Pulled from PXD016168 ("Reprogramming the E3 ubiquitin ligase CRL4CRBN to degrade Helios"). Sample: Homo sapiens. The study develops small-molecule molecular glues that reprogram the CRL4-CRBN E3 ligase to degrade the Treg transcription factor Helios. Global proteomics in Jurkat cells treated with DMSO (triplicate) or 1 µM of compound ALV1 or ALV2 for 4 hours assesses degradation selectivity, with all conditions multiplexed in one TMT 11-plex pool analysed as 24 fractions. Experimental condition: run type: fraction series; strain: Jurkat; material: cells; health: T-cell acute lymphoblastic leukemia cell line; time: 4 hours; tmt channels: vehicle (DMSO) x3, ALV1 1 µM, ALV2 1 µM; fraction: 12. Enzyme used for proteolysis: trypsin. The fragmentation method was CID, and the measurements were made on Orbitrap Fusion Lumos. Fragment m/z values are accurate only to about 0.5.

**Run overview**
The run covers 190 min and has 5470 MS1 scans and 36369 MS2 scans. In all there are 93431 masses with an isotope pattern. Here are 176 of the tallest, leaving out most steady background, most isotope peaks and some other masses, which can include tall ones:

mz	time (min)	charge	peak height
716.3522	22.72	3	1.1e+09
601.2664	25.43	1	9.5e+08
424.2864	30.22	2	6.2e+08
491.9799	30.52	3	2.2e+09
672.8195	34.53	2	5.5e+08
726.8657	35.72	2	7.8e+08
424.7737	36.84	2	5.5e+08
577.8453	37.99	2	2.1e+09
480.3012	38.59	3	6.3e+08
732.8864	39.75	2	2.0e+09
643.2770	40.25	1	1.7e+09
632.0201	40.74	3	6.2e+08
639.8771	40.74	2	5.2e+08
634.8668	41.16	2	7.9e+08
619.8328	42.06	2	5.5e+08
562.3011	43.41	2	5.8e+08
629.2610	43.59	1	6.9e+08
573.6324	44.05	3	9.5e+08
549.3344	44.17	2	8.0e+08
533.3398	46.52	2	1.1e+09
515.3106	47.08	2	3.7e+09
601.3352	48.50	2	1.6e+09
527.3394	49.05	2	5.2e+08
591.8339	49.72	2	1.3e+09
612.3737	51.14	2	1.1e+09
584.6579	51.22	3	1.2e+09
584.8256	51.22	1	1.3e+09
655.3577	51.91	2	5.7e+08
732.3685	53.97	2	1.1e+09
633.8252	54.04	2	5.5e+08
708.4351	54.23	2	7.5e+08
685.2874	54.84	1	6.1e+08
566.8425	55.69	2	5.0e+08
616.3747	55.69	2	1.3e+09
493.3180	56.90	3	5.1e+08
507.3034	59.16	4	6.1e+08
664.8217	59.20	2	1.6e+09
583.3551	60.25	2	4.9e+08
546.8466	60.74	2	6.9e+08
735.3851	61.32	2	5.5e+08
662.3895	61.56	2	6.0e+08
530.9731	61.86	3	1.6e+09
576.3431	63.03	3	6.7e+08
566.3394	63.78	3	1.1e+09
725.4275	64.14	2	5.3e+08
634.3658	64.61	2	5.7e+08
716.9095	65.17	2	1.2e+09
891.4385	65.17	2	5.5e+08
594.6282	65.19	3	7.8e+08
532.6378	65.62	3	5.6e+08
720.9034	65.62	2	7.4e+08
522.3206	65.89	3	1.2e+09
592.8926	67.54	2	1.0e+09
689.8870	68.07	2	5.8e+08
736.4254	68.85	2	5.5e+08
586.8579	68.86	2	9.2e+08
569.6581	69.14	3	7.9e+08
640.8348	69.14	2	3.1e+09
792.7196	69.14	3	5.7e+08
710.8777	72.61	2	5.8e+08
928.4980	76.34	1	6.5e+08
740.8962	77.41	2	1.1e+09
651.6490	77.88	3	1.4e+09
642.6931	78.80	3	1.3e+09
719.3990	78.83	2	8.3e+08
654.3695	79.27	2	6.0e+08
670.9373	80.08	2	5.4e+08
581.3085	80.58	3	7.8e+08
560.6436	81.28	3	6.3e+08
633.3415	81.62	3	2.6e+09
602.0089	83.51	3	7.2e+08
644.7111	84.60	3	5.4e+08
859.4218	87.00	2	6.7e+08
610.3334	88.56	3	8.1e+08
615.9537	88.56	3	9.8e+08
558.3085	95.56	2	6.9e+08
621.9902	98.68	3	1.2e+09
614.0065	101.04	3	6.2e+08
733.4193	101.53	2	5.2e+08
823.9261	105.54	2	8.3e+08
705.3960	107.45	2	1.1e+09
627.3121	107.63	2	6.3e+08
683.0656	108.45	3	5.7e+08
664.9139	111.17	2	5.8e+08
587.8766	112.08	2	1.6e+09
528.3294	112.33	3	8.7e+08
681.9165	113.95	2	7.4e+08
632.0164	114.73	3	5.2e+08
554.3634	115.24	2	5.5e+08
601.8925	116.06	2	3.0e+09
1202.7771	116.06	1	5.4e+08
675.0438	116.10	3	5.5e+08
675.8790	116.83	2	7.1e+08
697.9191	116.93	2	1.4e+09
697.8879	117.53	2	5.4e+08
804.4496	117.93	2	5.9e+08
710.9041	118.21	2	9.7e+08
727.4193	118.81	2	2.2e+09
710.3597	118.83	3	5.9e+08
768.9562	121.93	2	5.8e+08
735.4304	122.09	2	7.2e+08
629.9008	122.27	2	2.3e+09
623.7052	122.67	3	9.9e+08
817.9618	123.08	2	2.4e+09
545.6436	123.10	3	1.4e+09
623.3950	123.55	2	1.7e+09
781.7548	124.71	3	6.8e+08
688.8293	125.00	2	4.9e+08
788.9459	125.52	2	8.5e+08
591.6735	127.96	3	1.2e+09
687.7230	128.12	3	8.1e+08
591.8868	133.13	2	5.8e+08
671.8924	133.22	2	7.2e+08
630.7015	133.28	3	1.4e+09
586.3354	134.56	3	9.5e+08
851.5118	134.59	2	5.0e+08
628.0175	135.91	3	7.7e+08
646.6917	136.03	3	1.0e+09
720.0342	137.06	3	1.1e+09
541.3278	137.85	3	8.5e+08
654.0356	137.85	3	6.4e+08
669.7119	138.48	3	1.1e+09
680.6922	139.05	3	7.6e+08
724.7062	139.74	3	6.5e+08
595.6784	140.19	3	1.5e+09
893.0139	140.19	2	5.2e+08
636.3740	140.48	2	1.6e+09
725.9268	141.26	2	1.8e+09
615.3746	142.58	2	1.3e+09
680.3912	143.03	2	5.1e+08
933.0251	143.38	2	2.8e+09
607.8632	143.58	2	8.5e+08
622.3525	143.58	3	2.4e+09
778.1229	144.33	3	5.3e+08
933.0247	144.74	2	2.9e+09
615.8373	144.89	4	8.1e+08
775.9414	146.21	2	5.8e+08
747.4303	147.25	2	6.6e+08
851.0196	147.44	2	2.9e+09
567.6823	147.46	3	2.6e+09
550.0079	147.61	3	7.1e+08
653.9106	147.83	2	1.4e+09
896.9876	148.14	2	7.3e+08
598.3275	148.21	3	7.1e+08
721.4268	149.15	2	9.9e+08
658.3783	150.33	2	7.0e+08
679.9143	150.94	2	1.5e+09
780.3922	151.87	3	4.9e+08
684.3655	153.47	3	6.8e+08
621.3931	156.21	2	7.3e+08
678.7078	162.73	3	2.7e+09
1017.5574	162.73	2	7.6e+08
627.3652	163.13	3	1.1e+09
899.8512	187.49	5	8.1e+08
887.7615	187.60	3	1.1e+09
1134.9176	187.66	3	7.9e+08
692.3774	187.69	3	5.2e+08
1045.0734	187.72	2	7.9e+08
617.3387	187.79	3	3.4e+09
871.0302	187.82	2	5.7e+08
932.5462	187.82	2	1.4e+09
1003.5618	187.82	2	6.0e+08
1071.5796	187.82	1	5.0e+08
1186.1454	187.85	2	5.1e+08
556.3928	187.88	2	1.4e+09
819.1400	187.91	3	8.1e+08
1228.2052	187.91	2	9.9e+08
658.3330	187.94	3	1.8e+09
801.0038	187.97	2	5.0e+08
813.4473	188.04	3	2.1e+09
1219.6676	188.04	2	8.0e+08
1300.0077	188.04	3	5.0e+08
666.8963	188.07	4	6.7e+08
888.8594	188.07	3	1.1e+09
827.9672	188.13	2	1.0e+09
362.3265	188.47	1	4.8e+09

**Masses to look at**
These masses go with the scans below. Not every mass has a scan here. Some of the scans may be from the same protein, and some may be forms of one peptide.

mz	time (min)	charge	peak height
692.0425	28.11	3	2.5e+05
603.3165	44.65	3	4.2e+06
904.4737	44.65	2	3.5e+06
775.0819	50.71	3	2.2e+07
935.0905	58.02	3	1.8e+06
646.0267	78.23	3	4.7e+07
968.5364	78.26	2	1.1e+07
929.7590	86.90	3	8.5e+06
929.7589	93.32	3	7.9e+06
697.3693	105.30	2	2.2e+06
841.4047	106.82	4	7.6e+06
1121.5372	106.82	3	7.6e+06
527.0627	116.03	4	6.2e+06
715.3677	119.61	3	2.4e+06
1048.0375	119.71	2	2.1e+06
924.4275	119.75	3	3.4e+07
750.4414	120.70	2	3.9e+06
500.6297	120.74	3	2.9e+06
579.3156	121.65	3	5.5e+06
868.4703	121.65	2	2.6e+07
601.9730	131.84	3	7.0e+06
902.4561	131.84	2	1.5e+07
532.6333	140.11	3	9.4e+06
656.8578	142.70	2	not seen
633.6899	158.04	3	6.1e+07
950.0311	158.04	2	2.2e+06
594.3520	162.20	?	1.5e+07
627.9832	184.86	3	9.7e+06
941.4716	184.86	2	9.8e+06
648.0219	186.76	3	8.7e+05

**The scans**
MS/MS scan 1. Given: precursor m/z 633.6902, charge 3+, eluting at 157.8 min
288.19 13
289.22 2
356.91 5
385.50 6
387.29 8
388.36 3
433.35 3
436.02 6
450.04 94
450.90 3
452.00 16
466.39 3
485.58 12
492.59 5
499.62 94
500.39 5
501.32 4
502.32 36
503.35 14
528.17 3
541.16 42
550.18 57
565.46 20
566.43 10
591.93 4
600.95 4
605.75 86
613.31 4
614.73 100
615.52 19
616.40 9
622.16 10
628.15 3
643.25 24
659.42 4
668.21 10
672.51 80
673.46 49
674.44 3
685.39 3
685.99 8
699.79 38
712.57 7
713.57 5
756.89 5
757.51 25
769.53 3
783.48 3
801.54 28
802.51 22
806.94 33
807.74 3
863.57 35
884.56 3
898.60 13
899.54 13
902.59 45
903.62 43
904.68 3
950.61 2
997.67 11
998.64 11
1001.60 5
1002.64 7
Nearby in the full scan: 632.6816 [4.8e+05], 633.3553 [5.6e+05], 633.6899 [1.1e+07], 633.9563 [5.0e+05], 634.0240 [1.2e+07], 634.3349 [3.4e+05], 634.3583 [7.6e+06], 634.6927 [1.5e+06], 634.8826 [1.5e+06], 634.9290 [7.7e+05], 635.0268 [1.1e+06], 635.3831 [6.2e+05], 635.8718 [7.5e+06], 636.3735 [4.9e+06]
Ranking:
1) (tmt)-HVVFGEVTEGLDVLR [high, 99%]
Fragment assignments: y2 (288.19) | y3 (387.29) | y4 (502.32) | y6 (672.51) | y7 (801.54) | y8 (902.59) | y8++ (452.00) | y9 (1001.60) | y12++ (668.21) | b2 (466.39) | b3 (565.46) | b4 (712.57) | b4++ (356.91) | b5 (769.53) | b6 (898.60) | b6++ (450.04) | b7 (997.67) | b7++ (499.62) | b8++ (550.18) | b9++ (614.73) | b10++ (643.25) | b11++ (699.79) | b12++ (756.89) | y7-H2O (783.48) | y8-H2O (884.56) | y4 13C (503.35) | b3 13C (566.43)

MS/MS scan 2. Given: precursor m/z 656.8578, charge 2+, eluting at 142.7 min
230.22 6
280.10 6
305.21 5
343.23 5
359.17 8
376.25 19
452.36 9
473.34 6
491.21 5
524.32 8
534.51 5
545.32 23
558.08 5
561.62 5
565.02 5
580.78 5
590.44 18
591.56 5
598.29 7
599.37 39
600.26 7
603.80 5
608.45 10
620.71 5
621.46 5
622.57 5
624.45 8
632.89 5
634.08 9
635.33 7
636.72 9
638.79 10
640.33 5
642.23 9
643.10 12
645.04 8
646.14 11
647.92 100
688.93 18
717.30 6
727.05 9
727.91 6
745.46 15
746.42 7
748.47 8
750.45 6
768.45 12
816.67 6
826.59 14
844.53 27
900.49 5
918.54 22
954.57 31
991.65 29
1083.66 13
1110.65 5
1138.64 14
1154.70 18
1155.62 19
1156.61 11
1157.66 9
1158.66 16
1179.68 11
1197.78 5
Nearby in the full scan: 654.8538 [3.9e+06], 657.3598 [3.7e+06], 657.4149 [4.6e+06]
Ranking:
1) (tmt)-EGELSVFFR [medium, 80%]
Fragment assignments: y6 (768.45) | y8 (954.57) | b1 (359.17) | b3 (545.32) | b5 (745.46) | b6 (844.53) | b7 (991.65) | b8 (1138.64) | y2-NH3 (305.21) | y3-NH3 (452.36) | y6-H2O (750.45) | b4-H2O (640.33) | b6-H2O (826.59) | a8 (1110.65) | prec-H2O++ (647.92) | b5 13C (746.42)

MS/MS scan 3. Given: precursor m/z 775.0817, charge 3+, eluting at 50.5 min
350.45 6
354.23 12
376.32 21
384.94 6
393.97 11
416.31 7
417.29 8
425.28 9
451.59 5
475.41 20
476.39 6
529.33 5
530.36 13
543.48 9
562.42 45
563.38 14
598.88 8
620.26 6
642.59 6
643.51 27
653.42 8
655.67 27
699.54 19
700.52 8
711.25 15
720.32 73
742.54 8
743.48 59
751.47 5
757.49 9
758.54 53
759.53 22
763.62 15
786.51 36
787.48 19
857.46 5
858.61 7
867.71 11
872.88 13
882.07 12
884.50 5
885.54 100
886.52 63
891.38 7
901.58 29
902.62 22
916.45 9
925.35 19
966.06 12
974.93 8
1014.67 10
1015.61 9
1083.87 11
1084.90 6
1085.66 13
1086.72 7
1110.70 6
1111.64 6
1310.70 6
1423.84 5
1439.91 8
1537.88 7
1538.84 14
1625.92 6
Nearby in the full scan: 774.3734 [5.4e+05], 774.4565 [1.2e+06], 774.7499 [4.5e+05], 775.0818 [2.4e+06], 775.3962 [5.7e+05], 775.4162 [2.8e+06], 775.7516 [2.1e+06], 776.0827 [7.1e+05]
Ranking:
1) (tmt)-PSENEVPQQAIDSHSVK(tmt) [high, 99%]
Fragment assignments: y1 (376.32) | y2 (475.41) | y3 (562.42) | y4 (699.54) | y4++ (350.45) | y5 (786.51) | y6 (901.58) | y7 (1014.67) | y8 (1085.66) | y11++ (720.32) | b6 (885.54) | b8 (1110.70) | b10++ (655.67) | b15++ (925.35) | y6-NH3 (884.50) | a5 (758.54) | y5++ or b5++ (393.97) | y8++ or b3 (543.48) | y2 13C (476.39) | y3 13C (563.38) | y4 13C (700.52) | y5 13C (787.48) | b6 13C (886.52) | y7 13C (1015.61) | y8 13C (1086.72)

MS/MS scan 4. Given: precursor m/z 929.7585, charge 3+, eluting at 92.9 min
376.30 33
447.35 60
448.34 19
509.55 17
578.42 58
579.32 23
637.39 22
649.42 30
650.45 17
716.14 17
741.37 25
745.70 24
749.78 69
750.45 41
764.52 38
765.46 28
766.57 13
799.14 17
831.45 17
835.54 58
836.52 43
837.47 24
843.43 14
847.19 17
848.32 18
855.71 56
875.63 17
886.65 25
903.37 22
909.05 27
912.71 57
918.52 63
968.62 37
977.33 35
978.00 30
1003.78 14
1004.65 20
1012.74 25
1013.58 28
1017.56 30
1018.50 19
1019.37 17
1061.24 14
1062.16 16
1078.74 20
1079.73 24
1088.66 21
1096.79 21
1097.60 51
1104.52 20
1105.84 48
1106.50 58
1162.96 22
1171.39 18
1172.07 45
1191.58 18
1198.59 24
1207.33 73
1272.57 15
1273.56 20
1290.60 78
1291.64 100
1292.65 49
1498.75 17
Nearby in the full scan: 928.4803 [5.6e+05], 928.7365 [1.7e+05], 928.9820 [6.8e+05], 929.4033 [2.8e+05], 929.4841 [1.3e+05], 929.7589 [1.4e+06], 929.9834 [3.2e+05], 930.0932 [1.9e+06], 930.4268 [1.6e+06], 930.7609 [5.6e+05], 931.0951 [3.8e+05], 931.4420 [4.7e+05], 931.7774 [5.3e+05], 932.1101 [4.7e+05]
Ranking:
1) (tmt)-ENENDGESSVGTNM(ox)GWADAMAK(tmt) [high, 99%]
Fragment assignments: y1 (376.30) | y2 (447.35) | y3 (578.42) | y4 (649.42) | y5 (764.52) | y6 (835.54) | y8 (1078.74) | y12++ (749.78) | y13++ (799.14) | b5 (831.45) | b7 (1017.56) | b8 (1104.52) | b9 (1191.58) | b10 (1290.60) | b14++ (855.71) | b16++ (977.33) | b17++ (1012.74) | b19++ (1105.84) | b20++ (1171.39) | b10-H2O (1272.57) | b10-NH3 (1273.56) | y2 13C (448.34) | y3 13C (579.32) | b7 13C (1018.50)

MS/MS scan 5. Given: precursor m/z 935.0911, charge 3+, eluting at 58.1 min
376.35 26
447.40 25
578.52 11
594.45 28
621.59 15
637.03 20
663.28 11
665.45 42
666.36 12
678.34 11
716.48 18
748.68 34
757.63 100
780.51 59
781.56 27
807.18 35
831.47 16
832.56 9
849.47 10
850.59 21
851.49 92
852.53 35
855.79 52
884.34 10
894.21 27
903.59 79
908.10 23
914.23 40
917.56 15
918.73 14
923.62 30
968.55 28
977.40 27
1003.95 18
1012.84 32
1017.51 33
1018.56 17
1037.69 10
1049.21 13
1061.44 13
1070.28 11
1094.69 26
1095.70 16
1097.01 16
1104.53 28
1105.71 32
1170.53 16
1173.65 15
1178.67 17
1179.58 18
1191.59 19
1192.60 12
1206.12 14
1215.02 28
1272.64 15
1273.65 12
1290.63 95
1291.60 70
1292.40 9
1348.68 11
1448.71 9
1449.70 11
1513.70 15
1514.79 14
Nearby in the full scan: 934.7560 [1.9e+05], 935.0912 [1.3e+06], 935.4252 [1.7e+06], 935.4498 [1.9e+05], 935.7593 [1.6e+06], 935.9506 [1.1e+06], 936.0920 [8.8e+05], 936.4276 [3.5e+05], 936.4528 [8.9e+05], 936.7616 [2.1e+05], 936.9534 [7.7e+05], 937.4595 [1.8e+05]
Against scan 4, the neutral mass is about 16.00 Da heavier. Recurring here: scan 4's b8, b9, b10, b14++, b17++, b19++, y1 and y2. Moved by the same mass: scan 4's y3 to 594.45, y4 to 665.45, y5 to 780.51, y6 to 851.49, y8 to 1094.69.
Ranking:
1) (tmt)-ENENDGESSVGTNM(ox)GWADAM(ox)AK(tmt) [high, 99%]
Fragment assignments: y1 (376.35) | y2 (447.40) | y3 (594.45) | y4 (665.45) | y5 (780.51) | y6 (851.49) | y7 (1037.69) | y8 (1094.69) | y9++ (621.59) | y10++ (678.34) | y12 (1513.70) | y12++ (757.63) | y13++ (807.18) | y14++ (850.59) | y15++ (894.21) | b4 (716.48) | b5 (831.47) | b7 (1017.51) | b8 (1104.53) | b9 (1191.59) | b10 (1290.63) | b12 (1448.71) | b14++ (855.79) | b17++ (1012.84) | b18++ (1070.28) | b19++ (1105.71) | b9-H2O (1173.65) | b10-H2O (1272.64) | y4 13C (666.36) | y5 13C (781.56) | b5 13C (832.56) | y6 13C (852.53) | b7 13C (1018.56) | y8 13C (1095.70) | b9 13C (1192.60) | b10 13C (1291.60) | y12 13C (1514.79)

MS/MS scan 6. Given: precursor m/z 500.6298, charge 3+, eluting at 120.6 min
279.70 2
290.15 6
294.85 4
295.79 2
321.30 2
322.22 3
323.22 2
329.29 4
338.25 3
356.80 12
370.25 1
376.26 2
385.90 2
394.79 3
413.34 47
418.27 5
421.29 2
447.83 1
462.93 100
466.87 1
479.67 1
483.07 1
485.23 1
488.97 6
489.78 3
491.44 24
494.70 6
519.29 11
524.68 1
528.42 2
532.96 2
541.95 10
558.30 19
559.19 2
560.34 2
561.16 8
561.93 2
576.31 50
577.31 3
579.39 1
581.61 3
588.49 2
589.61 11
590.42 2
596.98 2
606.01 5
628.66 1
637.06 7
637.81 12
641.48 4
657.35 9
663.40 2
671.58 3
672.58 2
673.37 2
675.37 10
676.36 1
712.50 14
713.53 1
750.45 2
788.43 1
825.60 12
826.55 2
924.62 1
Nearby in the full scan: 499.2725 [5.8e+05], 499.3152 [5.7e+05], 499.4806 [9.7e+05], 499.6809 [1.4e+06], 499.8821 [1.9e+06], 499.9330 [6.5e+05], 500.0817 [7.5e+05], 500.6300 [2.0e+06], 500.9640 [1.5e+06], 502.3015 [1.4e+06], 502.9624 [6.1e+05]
Ranking:
1) (tmt)-GGLALALVGTQDR [high, 99%]
Fragment assignments: y2 (290.15) | y3 (418.27) | y4 (519.29) | y5 (576.31) | y6 (675.37) | y6++ (338.25) | y7++ (394.79) | b5 (641.48) | b6 (712.50) | b6++ (356.80) | b7 (825.60) | b7++ (413.34) | b8++ (462.93) | b9++ (491.44) | b10++ (541.95) | b11++ (606.01) | b12++ (663.40) | y5-H2O (558.30) | y6-H2O (657.35) | y6-H2O++ (329.29) | b10-H2O++ (532.96) | b11-H2O++ (596.98) | y5-H2O 13C (559.19) | y5 13C (577.31) | y6 13C (676.36) | b6 13C (713.53) | b7 13C (826.55)

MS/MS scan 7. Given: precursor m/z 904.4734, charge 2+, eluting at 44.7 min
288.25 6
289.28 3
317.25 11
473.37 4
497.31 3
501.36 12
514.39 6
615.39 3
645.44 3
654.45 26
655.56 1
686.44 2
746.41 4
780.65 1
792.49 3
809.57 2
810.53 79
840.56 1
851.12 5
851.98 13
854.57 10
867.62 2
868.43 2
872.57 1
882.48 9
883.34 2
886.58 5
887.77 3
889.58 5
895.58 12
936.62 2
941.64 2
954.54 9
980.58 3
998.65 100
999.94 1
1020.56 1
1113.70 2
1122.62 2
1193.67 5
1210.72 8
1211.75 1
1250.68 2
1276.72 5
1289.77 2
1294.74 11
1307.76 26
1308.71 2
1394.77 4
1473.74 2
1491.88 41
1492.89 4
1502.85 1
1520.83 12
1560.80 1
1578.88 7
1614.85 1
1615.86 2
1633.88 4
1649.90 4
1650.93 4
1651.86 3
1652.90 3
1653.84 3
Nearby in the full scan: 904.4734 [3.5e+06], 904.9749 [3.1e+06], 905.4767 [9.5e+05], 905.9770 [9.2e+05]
Ranking:
1) (tmt)-SPSPPDGSPAATPEIR [high, 99%]
Fragment assignments: y2 (288.25) | y4 (514.39) | y5 (615.39) | y6 (686.44) | y8 (854.57) | y9 (941.64) | y10 (998.65) | y12 (1210.72) | y13 (1307.76) | y13++ (654.45) | y14 (1394.77) | y15 (1491.88) | y15++ (746.41) | b1 (317.25) | b3 (501.36) | b6 (810.53) | b7 (867.62) | b8 (954.54) | b10 (1122.62) | b12 (1294.74) | b14 (1520.83) | b15 (1633.88) | y4-NH3 (497.31) | y10-H2O (980.58) | y13-H2O (1289.77) | y13-H2O++ (645.44) | y15-H2O (1473.74) | b6-H2O (792.49) | b12-H2O (1276.72) | b14-H2O (1502.85) | b15-H2O (1615.86) | a3 (473.37) | prec-H2O++ (895.58) | b7 13C (868.43) | y12 13C (1211.75) | y13 13C (1308.71)

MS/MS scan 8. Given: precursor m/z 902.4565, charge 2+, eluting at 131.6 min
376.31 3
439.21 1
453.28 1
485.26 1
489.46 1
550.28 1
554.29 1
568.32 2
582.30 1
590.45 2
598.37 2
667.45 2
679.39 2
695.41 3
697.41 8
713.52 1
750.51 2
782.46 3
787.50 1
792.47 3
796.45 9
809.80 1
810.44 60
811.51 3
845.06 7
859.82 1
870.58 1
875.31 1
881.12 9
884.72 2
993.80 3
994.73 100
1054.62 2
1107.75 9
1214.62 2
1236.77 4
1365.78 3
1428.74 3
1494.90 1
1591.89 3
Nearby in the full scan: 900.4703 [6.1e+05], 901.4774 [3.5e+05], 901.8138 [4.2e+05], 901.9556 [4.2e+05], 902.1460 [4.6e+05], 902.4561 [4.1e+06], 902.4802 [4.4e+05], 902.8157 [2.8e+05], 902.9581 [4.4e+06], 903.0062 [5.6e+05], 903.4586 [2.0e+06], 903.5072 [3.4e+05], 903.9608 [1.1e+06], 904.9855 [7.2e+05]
Ranking:
1) DPPEEEIPFC(cam)TLK(tmt) [high, 99%]
Fragment assignments: y1 (376.31) | y2 (489.46) | y3 (590.45) | y4 (750.51) | y6 (994.73) | y7 (1107.75) | y8 (1236.77) | y9 (1365.78) | y11 (1591.89) | y11++ (796.45) | y12++ (845.06) | b5 (568.32) | b6 (697.41) | b7 (810.44) | b9 (1054.62) | b10 (1214.62) | b12 (1428.74) | b5-H2O (550.28) | b6-H2O (679.39) | b7-H2O (792.47) | a7 (782.46) | b7 13C (811.51)

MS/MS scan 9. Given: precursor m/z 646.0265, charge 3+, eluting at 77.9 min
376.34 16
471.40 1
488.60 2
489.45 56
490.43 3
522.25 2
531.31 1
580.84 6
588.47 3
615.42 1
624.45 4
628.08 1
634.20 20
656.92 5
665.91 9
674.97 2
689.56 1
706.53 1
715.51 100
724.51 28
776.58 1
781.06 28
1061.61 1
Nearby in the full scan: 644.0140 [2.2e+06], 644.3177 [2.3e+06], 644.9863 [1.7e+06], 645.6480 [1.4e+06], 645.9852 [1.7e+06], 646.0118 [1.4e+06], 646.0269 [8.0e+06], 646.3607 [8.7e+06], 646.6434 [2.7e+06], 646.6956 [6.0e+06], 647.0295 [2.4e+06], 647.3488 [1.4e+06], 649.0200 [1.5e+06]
Ranking:
1) (tmt)-AEAENTSEVSTVLK(tmt) [fairly high, 90%]
Fragment assignments: y1 (376.34) | y2 (489.45) | y3 (588.47) | y4 (689.56) | y5 (776.58) | b8 (1061.61) | b9++ (580.84) | b10++ (624.45) | b12++ (724.51) | b13++ (781.06) | b11-H2O++ (665.91) | b12-H2O++ (715.51) | y2 13C (490.43)

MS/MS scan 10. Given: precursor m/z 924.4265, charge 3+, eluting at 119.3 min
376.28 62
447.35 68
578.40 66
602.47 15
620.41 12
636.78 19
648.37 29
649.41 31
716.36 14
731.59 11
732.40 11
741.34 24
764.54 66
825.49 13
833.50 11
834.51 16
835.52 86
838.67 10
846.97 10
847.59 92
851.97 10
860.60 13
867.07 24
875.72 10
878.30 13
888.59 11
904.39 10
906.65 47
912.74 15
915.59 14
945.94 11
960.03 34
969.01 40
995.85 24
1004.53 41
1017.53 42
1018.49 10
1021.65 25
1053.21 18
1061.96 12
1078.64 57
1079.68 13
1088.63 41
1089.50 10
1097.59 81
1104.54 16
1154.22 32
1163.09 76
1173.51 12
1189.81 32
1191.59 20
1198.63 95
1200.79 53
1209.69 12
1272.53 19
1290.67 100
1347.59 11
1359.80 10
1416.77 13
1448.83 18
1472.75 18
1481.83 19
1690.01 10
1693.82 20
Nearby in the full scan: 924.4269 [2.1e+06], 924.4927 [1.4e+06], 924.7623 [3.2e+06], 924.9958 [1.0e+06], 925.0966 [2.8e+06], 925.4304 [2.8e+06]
Relative to scan 4, the neutral mass is about 16.00 Da lighter. The peaks in common include that scan's b10, y1, y2, y3, y4, y5, y6 and y8. Moved by the same mass, divided by the ion's charge: scan 4's b14++ to 847.59, b16++ to 969.01, b17++ to 1004.53, b19++ to 1097.59, b20++ to 1163.09.
Ranking:
1) (tmt)-ENENDGESSVGTNMGWADAMAK(tmt) [high, 99%]
Fragment assignments: y1 (376.28) | y2 (447.35) | y3 (578.40) | y4 (649.41) | y5 (764.54) | y6 (835.52) | y7 (1021.65) | y8 (1078.64) | y9 (1209.69) | y12 (1481.83) | y12++ (741.34) | y14++ (834.51) | y15++ (878.30) | b3 (602.47) | b4 (716.36) | b6 (888.59) | b7 (1017.53) | b8 (1104.54) | b9 (1191.59) | b10 (1290.67) | b11 (1347.59) | b12 (1448.83) | b14 (1693.82) | b14++ (847.59) | b16++ (969.01) | b17++ (1004.53) | b18++ (1061.96) | b19++ (1097.59) | b20++ (1163.09) | b21++ (1198.63) | y12-H2O++ (732.40) | y14-H2O++ (825.49) | b9-H2O (1173.51) | b10-H2O (1272.53) | b14-H2O++ (838.67) | b15-H2O++ (867.07) | b16-H2O++ (960.03) | b18-H2O++ (1053.21) | b19-H2O++ (1088.63) | b20-H2O++ (1154.22) | b21-H2O++ (1189.81) | b7 13C (1018.49) | y8 13C (1079.68)

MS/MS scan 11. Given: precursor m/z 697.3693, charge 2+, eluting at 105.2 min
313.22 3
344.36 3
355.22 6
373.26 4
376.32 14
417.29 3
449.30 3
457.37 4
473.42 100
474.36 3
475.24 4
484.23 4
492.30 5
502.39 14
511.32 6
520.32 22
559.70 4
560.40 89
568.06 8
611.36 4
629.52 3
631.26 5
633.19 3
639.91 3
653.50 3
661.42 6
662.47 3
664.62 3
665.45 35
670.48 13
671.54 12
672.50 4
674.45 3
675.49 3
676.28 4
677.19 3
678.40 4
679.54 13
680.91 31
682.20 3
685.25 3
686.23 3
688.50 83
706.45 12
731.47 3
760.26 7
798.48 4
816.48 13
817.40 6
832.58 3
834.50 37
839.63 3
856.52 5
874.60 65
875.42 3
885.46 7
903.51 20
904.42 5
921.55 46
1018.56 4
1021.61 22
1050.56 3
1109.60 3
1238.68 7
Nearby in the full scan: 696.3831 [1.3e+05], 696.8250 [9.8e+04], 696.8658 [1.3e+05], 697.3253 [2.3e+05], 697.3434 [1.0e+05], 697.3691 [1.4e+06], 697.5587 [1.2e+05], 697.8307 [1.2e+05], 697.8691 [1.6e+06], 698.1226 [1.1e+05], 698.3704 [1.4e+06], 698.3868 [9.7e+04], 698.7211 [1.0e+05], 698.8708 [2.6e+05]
Ranking:
1) DGSLFWQSPK(tmt) [high, 99%]
Fragment assignments: y1 (376.32) | y2 (473.42) | y3 (560.40) | y5 (874.60) | y6 (1021.61) | y6++ (511.32) | y7++ (568.06) | y9++ (639.91) | b4 (373.26) | b5 (520.32) | b6 (706.45) | b7 (834.50) | b8 (921.55) | b9 (1018.56) | y4-H2O (670.48) | y5-H2O (856.52) | b4-H2O (355.22) | b7-H2O (816.48) | b8-H2O (903.51) | a5 (492.30) | a6 (678.40) | b5-H2O or y6-H2O++ (502.39) | y2 13C (474.36) | y5 13C (875.42)

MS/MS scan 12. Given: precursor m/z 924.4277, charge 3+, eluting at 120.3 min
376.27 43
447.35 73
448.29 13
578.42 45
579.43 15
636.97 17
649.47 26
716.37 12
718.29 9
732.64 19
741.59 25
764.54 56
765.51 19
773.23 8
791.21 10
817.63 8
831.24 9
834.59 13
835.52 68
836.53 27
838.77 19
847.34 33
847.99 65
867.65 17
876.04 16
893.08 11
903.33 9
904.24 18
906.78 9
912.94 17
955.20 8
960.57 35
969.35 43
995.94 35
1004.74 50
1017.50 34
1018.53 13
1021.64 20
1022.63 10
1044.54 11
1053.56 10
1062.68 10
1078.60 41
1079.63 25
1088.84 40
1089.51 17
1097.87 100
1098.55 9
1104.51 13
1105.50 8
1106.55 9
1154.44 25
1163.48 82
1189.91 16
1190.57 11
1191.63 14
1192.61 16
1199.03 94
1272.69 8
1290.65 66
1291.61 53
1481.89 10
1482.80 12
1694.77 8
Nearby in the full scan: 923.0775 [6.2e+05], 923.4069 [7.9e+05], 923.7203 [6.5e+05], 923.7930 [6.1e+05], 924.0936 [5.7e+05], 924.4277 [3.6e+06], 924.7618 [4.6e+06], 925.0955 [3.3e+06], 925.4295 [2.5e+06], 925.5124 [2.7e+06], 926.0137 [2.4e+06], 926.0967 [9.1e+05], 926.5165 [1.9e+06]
The same precursor as scan 10. Recurring here: scan 10's y4, y5, y6, y7, y8, y12, y12++ and y14++.
Ranking:
1) (tmt)-ENENDGESSVGTNMGWADAMAK(tmt) [high, 99%]
Fragment assignments: y1 (376.27) | y2 (447.35) | y3 (578.42) | y4 (649.47) | y5 (764.54) | y6 (835.52) | y7 (1021.64) | y8 (1078.60) | y12 (1481.89) | y12++ (741.59) | y13++ (791.21) | y14++ (834.59) | b4 (716.37) | b7 (1017.50) | b8 (1104.51) | b10 (1290.65) | b14++ (847.34) | b15++ (876.04) | b16++ (969.35) | b17++ (1004.74) | b19++ (1097.87) | y9-NH3 (1192.61) | y12-H2O++ (732.64) | b10-H2O (1272.69) | b9 or y9-H2O (1191.63) | y2 13C (448.29) | y3 13C (579.43) | y5 13C (765.51) | y6 13C (836.53) | b7 13C (1018.53) | y7 13C (1022.63) | y8 13C (1079.63) | b8 13C (1105.50) | b10 13C (1291.61)

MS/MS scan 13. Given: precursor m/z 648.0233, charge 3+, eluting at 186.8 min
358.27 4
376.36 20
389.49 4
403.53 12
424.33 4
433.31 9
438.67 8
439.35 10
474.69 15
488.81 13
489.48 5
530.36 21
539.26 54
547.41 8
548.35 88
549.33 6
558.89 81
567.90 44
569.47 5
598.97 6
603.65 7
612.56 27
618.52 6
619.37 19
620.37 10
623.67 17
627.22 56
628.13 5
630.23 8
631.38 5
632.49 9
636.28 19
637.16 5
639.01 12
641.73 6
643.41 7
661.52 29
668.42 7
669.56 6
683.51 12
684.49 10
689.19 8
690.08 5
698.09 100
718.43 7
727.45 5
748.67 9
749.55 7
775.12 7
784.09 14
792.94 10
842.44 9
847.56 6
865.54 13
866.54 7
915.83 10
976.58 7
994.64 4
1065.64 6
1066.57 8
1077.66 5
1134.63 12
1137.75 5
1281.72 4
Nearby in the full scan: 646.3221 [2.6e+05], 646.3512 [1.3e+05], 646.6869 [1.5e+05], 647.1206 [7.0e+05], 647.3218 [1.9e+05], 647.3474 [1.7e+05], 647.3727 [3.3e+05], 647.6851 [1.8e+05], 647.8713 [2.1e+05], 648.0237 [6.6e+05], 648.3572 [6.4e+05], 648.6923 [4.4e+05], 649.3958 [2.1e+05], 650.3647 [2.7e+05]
Ranking:
1) (tmt)-M(ox)MQINLTGFLN(deam)GK(tmt) [low, 60%]
2) (tmt)-MM(ox)QINLTGFLN(deam)GK(tmt) [very low, 35%]
Too few site-determining ions to place the modification firmly.
Fragment assignments for the first candidate: y1 (376.36) | y2 (433.31) | y3 (548.35) | y4 (661.52) | y6 (865.54) | b3 (636.28) | b6 (976.58) | b6++ (488.81) | b7 (1077.66) | b7++ (539.26) | b8 (1134.63) | b8++ (567.90) | b9 (1281.72) | b10++ (698.09) | b12++ (784.09) | y1-H2O (358.27) | y4-H2O (643.41) | b3-NH3 (619.37) | b8-H2O++ (558.89) | b9-H2O++ (632.49) | y3-H2O or b7-H2O++ (530.36) | y3 13C (549.33) | b3-NH3 13C (620.37) | b3 13C (637.16) | y6 13C (866.54)

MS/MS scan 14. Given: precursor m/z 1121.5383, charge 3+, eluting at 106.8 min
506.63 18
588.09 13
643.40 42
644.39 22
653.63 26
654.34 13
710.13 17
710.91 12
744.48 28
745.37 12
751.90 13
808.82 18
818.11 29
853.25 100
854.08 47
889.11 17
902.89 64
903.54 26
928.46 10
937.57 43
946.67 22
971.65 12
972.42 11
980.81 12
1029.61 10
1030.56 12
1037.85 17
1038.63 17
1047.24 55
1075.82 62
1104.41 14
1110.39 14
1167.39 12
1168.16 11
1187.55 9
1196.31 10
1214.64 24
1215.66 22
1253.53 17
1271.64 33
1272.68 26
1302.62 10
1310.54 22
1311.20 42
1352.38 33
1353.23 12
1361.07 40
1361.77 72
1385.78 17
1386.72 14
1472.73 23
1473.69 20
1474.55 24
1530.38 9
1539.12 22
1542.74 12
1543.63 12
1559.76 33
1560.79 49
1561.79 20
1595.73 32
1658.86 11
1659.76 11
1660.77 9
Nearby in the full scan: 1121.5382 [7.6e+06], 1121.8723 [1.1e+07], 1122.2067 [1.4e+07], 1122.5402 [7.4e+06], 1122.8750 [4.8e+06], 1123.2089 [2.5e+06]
Ranking:
1) (tmt)-QIC(cam)C(cam)HTYLLTNAVSSNGPSGNDTPEELR [high, 99%]
Fragment assignments: y5 (643.40) | y6 (744.48) | y9 (1030.56) | y11 (1214.64) | y12 (1271.64) | y13 (1385.78) | y14 (1472.73) | y15 (1559.76) | y16 (1658.86) | b5 (928.46) | b8++ (653.63) | b9++ (710.13) | b12++ (853.25) | b13++ (902.89) | b23++ (1361.07) | y15-NH3 (1542.74) | b6 or y20++ (1029.61) | b19++ or y22++ (1167.39) | y5 13C (644.39) | y6 13C (745.37) | y11 13C (1215.66) | y12 13C (1272.68) | y13 13C (1386.72) | y15-NH3 13C (1543.63) | y16 13C (1659.76)

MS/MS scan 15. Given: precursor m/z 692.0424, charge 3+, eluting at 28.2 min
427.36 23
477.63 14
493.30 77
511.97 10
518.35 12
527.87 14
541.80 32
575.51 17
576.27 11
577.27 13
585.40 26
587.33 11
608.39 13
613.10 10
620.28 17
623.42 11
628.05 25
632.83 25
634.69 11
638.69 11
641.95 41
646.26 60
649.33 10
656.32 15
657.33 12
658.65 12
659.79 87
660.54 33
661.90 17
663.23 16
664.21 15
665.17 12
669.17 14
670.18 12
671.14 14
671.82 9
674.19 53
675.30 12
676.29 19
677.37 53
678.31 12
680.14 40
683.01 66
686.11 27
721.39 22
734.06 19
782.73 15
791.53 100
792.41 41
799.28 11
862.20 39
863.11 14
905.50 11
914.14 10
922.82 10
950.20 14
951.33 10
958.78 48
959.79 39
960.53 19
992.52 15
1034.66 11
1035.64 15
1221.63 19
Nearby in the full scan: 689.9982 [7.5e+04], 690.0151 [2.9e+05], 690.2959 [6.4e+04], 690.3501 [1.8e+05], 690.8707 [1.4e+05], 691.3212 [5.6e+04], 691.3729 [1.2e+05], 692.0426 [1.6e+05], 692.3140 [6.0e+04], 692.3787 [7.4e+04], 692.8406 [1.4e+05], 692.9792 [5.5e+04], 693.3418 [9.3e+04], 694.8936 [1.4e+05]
Ranking:
1) (tmt)-K(tmt)HETQSLALDAC(cam)SR [high, 99%]
Fragment assignments: y4 (493.30) | y5 (608.39) | y6 (721.39) | y8 (905.50) | y9 (992.52) | y11 (1221.63) | b1 (587.33) | b3++ (427.36) | b5++ (541.80) | b6++ (585.40) | b7++ (641.95) | b8++ (677.37) | b9++ (734.06) | b10++ (791.53)

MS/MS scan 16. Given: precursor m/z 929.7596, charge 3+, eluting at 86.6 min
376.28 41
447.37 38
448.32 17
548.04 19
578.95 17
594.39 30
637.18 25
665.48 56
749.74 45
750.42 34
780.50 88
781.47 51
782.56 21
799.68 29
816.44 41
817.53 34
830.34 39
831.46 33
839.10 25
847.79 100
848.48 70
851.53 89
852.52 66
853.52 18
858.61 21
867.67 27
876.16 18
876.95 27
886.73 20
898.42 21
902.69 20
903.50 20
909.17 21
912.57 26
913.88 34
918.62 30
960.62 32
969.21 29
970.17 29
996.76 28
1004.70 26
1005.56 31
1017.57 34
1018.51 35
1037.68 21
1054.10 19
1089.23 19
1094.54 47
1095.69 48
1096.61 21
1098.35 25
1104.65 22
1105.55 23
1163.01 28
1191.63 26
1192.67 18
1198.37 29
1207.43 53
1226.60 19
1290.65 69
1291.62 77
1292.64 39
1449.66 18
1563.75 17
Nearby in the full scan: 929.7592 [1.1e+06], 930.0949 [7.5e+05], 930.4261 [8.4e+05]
The same precursor as scan 4, but 6 min earlier. A modification may sit on another residue here, which would move the fragments between the two sites. Recurring here: that scan's b7, b8, b9, b10, y1, y2 and y12++.
Ranking:
1) (tmt)-ENENDGESSVGTNMGWADAM(ox)AK(tmt) [high, 99%]
Fragment assignments: y1 (376.28) | y2 (447.37) | y3 (594.39) | y4 (665.48) | y5 (780.50) | y6 (851.53) | y7 (1037.68) | y8 (1094.54) | y8++ (548.04) | y12++ (749.74) | b7 (1017.57) | b8 (1104.65) | b9 (1191.63) | b10 (1290.65) | b14++ (847.79) | b15++ (876.16) | b16++ (969.21) | b17++ (1004.70) | y15-H2O++ (876.95) | y5 13C (781.47) | b9 13C (1192.67)

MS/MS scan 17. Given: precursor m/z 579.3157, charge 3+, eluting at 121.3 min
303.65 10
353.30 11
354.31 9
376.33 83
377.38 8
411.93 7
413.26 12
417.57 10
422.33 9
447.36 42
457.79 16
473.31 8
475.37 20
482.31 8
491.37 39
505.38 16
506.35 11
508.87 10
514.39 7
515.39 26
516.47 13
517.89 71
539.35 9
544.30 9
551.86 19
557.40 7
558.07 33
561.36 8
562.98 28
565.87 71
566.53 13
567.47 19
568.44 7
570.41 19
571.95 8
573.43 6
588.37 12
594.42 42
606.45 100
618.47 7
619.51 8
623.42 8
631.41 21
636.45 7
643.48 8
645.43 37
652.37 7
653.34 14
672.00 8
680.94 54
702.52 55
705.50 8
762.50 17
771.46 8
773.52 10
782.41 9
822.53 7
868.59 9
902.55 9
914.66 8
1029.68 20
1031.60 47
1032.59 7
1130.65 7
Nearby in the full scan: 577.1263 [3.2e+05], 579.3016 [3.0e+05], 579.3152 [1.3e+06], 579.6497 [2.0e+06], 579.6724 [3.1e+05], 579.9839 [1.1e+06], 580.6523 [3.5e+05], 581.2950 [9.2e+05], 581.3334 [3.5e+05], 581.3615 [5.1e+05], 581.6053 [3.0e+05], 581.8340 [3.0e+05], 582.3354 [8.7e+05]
Ranking:
1) VLYVGGLAEEVDDK(tmt) [high, 99%]
Fragment assignments: y2 (491.37) | y3 (606.45) | y4 (705.50) | y4++ (353.30) | y6++ (482.31) | y7++ (517.89) | y10++ (631.41) | y12++ (762.50) | b4 (475.37) | b7 (702.52) | b8 (773.52) | b9 (902.55) | b10 (1031.60) | b11 (1130.65) | b11++ (565.87) | b12++ (623.42) | y3-H2O (588.37) | y7-H2O++ (508.87) | b5-H2O (514.39) | a4 (447.36) | a6 (561.36) | y1 or b3 (376.33) | y11++ or b13++ (680.94) | prec-H2O+++ (573.43) | b10 13C (1032.59)

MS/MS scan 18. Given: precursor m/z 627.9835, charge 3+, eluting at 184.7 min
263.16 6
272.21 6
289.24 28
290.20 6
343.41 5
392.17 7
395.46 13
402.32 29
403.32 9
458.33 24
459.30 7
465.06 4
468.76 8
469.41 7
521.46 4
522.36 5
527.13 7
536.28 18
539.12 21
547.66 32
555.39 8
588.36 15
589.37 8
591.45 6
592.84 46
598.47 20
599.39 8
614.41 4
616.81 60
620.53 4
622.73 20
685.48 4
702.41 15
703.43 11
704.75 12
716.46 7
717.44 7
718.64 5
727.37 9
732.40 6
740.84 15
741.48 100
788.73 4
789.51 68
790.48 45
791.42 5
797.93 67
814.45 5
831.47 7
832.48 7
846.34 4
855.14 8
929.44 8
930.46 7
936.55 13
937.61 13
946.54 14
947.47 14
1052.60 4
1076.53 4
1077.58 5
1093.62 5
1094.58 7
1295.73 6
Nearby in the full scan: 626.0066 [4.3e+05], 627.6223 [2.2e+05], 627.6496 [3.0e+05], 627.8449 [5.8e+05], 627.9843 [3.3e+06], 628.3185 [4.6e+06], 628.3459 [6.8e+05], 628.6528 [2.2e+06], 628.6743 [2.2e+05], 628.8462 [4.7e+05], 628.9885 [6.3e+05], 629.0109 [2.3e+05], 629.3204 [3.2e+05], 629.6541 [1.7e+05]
Ranking:
1) (tmt)-IDPAYFDENWLNR [high, 99%]
Fragment assignments: y2 (289.24) | y3 (402.32) | y4 (588.36) | y5 (702.41) | y6 (831.47) | y7 (946.54) | y8 (1093.62) | y8++ (547.66) | b1 (343.41) | b2 (458.33) | b3 (555.39) | b5 (789.51) | b5++ (395.46) | b6 (936.55) | b6++ (468.76) | b10++ (740.84) | y2-NH3 (272.21) | y5-NH3 (685.48) | y6-NH3 (814.45) | y7-NH3 (929.44) | y8-NH3 (1076.53) | a4 (598.47) | y3 13C (403.32) | b2 13C (459.30) | b5 13C (790.48)

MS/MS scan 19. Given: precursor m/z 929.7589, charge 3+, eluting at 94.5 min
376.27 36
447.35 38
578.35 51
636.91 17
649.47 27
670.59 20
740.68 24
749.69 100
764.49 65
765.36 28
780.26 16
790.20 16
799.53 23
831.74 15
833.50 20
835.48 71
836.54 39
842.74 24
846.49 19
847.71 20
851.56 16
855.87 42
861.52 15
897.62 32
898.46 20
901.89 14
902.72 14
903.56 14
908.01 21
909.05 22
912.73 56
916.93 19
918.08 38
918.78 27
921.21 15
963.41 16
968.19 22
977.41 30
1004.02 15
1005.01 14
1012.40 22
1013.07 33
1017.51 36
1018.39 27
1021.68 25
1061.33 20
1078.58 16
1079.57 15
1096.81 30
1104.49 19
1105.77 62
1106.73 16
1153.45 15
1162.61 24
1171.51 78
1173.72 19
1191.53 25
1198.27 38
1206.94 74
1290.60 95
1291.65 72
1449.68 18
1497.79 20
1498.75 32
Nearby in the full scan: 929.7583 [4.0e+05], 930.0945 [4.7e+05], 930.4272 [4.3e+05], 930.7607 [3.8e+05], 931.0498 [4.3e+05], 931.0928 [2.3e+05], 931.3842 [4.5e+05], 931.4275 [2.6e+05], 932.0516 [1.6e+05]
The same precursor as scan 4, but 2 min later. Shared peaks include scan 4's y1, y2, y3, y4, y5, y6, y8 and y12++.
Ranking:
1) (tmt)-ENENDGESSVGTNM(ox)GWADAMAK(tmt) [high, 99%]
Fragment assignments: y1 (376.27) | y2 (447.35) | y3 (578.35) | y4 (649.47) | y5 (764.49) | y6 (835.48) | y7 (1021.68) | y8 (1078.58) | y10++ (670.59) | y12 (1497.79) | y12++ (749.69) | y14++ (842.74) | b7 (1017.51) | b8 (1104.49) | b9 (1191.53) | b10 (1290.60) | b16++ (977.41) | b17++ (1012.40) | b19++ (1105.77) | b21++ (1206.94) | y14-H2O++ (833.50) | b14-H2O++ (846.49) | b16-H2O++ (968.19) | y5 13C (765.36) | y6 13C (836.54) | b7 13C (1018.39) | b10 13C (1291.65)

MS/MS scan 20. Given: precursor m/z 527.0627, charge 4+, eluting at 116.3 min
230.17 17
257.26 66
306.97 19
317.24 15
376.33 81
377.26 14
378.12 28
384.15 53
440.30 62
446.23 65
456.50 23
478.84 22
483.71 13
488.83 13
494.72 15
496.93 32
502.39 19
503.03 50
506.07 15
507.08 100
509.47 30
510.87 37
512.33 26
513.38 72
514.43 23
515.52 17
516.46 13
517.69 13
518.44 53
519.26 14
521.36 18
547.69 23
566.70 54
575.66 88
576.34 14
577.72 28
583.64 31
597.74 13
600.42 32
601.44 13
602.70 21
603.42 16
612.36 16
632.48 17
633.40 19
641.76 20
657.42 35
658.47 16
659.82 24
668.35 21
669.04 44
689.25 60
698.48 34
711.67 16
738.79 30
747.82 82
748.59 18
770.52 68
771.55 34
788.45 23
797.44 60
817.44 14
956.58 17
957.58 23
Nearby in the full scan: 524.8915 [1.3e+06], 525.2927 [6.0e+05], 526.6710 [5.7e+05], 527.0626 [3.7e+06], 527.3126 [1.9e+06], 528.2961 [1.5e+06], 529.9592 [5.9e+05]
Ranking:
1) (tmt)-QLEGIWHTSIVVHK(tmt) [high, 99%]
Fragment assignments: y1 (376.33) | y2 (513.38) | y2++ (257.26) | y3 (612.36) | y3++ (306.97) | y6++ (456.50) | y7++ (507.08) | y8++ (575.66) | y8+++ (384.15) | y9++ (668.35) | y9+++ (446.23) | y11+++ (503.03) | y13+++ (583.64) | b3 (600.42) | b4 (657.42) | b5 (770.52) | b6 (956.58) | b7++ (547.69) | b11++ (747.82) | b12++ (797.44) | b9-H2O++ (632.48) | y1 13C (377.26) | y2 13C (514.43) | b3 13C (601.44) | b4 13C (658.47) | b5 13C (771.55)

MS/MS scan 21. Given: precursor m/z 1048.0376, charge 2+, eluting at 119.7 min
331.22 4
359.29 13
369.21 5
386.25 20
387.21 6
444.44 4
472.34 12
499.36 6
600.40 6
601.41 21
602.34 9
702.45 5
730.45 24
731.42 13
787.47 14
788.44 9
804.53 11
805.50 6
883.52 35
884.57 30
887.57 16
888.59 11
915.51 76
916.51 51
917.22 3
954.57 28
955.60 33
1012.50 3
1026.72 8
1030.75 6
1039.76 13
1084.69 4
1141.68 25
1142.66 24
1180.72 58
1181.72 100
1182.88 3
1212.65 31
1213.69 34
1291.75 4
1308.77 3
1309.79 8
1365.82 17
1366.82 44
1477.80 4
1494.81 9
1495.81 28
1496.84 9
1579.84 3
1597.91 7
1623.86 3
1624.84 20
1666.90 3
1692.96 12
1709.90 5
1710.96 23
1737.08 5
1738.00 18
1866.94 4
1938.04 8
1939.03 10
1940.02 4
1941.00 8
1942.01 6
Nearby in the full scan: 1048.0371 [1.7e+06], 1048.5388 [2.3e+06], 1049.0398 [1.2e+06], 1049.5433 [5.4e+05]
Ranking:
1) (tmt)-EIEEGQPEAPWTLPGGR [high, 99%]
Fragment assignments: y4 (386.25) | y5 (499.36) | y6 (600.40) | y8 (883.52) | y9 (954.57) | y11 (1180.72) | y12 (1308.77) | y13 (1365.82) | y14 (1494.81) | y15 (1623.86) | y16 (1737.08) | b1 (359.29) | b2 (472.34) | b3 (601.41) | b4 (730.45) | b5 (787.47) | b6 (915.51) | b7 (1012.50) | b8 (1141.68) | b9 (1212.65) | b10 (1309.79) | b11 (1495.81) | b13 (1709.90) | y4-NH3 (369.21) | b12-NH3 (1579.84) | b13-NH3 (1692.96) | a1 (331.22) | a2 (444.44) | a4 (702.45) | a6 (887.57) | y4 13C (387.21) | b3 13C (602.34) | b4 13C (731.42) | b5 13C (788.44) | b6 13C (916.51) | b11 13C (1496.84)

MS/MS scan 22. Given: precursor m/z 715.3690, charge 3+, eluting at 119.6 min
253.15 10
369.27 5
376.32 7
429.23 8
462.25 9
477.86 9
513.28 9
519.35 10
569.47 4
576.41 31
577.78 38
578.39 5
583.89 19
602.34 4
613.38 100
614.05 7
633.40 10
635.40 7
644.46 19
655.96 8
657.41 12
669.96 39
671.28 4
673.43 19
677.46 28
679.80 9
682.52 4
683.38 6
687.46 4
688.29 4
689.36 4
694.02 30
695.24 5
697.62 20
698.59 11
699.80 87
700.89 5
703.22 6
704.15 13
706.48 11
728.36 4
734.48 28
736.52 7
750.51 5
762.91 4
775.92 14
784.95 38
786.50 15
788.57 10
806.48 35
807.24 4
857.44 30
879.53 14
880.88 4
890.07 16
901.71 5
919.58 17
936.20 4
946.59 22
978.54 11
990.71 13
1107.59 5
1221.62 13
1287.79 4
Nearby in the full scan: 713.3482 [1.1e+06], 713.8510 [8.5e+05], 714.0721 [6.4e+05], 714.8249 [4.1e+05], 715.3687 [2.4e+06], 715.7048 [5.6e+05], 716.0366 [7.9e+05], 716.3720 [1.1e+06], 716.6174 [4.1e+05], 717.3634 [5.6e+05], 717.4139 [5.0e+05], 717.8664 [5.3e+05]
Ranking:
1) (tmt)-THEMEPAEAIETPLLPH [high, 99%]
Fragment assignments: y2 (253.15) | y5 (576.41) | y6 (677.46) | y7 (806.48) | y8 (919.58) | y9 (990.71) | y12 (1287.79) | y12++ (644.46) | b4 (728.36) | b5 (857.44) | b5++ (429.23) | b6++ (477.86) | b7++ (513.28) | b8++ (577.78) | b9++ (613.38) | b10++ (669.96) | b11++ (734.48) | b12++ (784.95) | b14++ (890.07) | b15++ (946.59) | y7-H2O (788.57) | y12-H2O++ (635.40) | b12-H2O++ (775.92)

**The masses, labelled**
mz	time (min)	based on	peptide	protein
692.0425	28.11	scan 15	(tmt)-K(tmt)HETQSLALDAC(cam)SR	TACC1
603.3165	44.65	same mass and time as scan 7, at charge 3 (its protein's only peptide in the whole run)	(tmt)-SPSPPDGSPAATPEIR	BIN1 (rests on one peptide)
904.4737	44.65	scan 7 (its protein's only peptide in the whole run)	(tmt)-SPSPPDGSPAATPEIR	BIN1 (rests on one peptide)
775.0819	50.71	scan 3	(tmt)-PSENEVPQQAIDSHSVK(tmt)	TACC1
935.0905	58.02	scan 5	(tmt)-ENENDGESSVGTNM(ox)GWADAM(ox)AK(tmt)	RRP15
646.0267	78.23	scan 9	(tmt)-AEAENTSEVSTVLK(tmt)	PKN1
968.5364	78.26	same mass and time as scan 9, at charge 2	(tmt)-AEAENTSEVSTVLK(tmt)	PKN1
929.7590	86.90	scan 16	(tmt)-ENENDGESSVGTNMGWADAM(ox)AK(tmt)	RRP15
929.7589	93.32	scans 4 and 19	(tmt)-ENENDGESSVGTNM(ox)GWADAMAK(tmt)	RRP15
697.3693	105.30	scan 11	DGSLFWQSPK(tmt)	UBA6
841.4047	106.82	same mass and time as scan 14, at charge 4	(tmt)-QIC(cam)C(cam)HTYLLTNAVSSNGPSGNDTPEELR	HLTF
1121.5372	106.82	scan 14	(tmt)-QIC(cam)C(cam)HTYLLTNAVSSNGPSGNDTPEELR	HLTF
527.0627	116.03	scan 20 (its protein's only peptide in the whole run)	(tmt)-QLEGIWHTSIVVHK(tmt)	DESI1 (rests on one peptide)
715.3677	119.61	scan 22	(tmt)-THEMEPAEAIETPLLPH	HLTF
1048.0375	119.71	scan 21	(tmt)-EIEEGQPEAPWTLPGGR	SCRIB
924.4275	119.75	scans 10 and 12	(tmt)-ENENDGESSVGTNMGWADAMAK(tmt)	RRP15
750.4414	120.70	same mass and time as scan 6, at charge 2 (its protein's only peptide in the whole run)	(tmt)-GGLALALVGTQDR	AGAP2 (rests on one peptide)
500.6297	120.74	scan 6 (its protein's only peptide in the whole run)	(tmt)-GGLALALVGTQDR	AGAP2 (rests on one peptide)
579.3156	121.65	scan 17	VLYVGGLAEEVDDK(tmt)	PPIE
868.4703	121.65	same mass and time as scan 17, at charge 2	VLYVGGLAEEVDDK(tmt)	PPIE
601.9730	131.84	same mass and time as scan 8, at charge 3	DPPEEEIPFC(cam)TLK(tmt)	UBA6
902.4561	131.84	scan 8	DPPEEEIPFC(cam)TLK(tmt)	UBA6
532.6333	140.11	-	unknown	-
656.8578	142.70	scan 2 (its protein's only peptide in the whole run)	(tmt)-EGELSVFFR (uncertain)	MINDY1, if the peptide is right (rests on one peptide)
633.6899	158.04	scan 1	(tmt)-HVVFGEVTEGLDVLR	PPIE
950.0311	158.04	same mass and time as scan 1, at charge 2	(tmt)-HVVFGEVTEGLDVLR	PPIE
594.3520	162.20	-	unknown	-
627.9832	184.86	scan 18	(tmt)-IDPAYFDENWLNR	HOOK3
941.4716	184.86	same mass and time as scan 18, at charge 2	(tmt)-IDPAYFDENWLNR	HOOK3
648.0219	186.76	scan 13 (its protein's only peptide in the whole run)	(tmt)-M(ox)MQINLTGFLN(deam)GK(tmt) (site uncertain)	SRRM1 (rests on one peptide)

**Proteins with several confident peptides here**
- Scans 1 and 17: 2 peptides of Peptidyl-prolyl cis-trans isomerase E (PPIE, Q9UNP9). These scans cover residues 7-20 and 262-276 of its 301 residues.
- Scans 3 and 15: 2 peptides of Transforming acidic coiled-coil-containing protein 1 (TACC1, O75410). These scans cover residues 117-133 and 471-484 of its 805 residues.
- Scans 8 and 11: 2 peptides of Ubiquitin-like modifier-activating enzyme 6 (UBA6, A0AVT1). These scans cover residues 616-628 and 730-739 of its 1052 residues.
- Scans 14 and 22: 2 peptides of Helicase-like transcription factor (HLTF, Q14527). These scans cover residues 227-243 and 714-741 of its 1009 residues.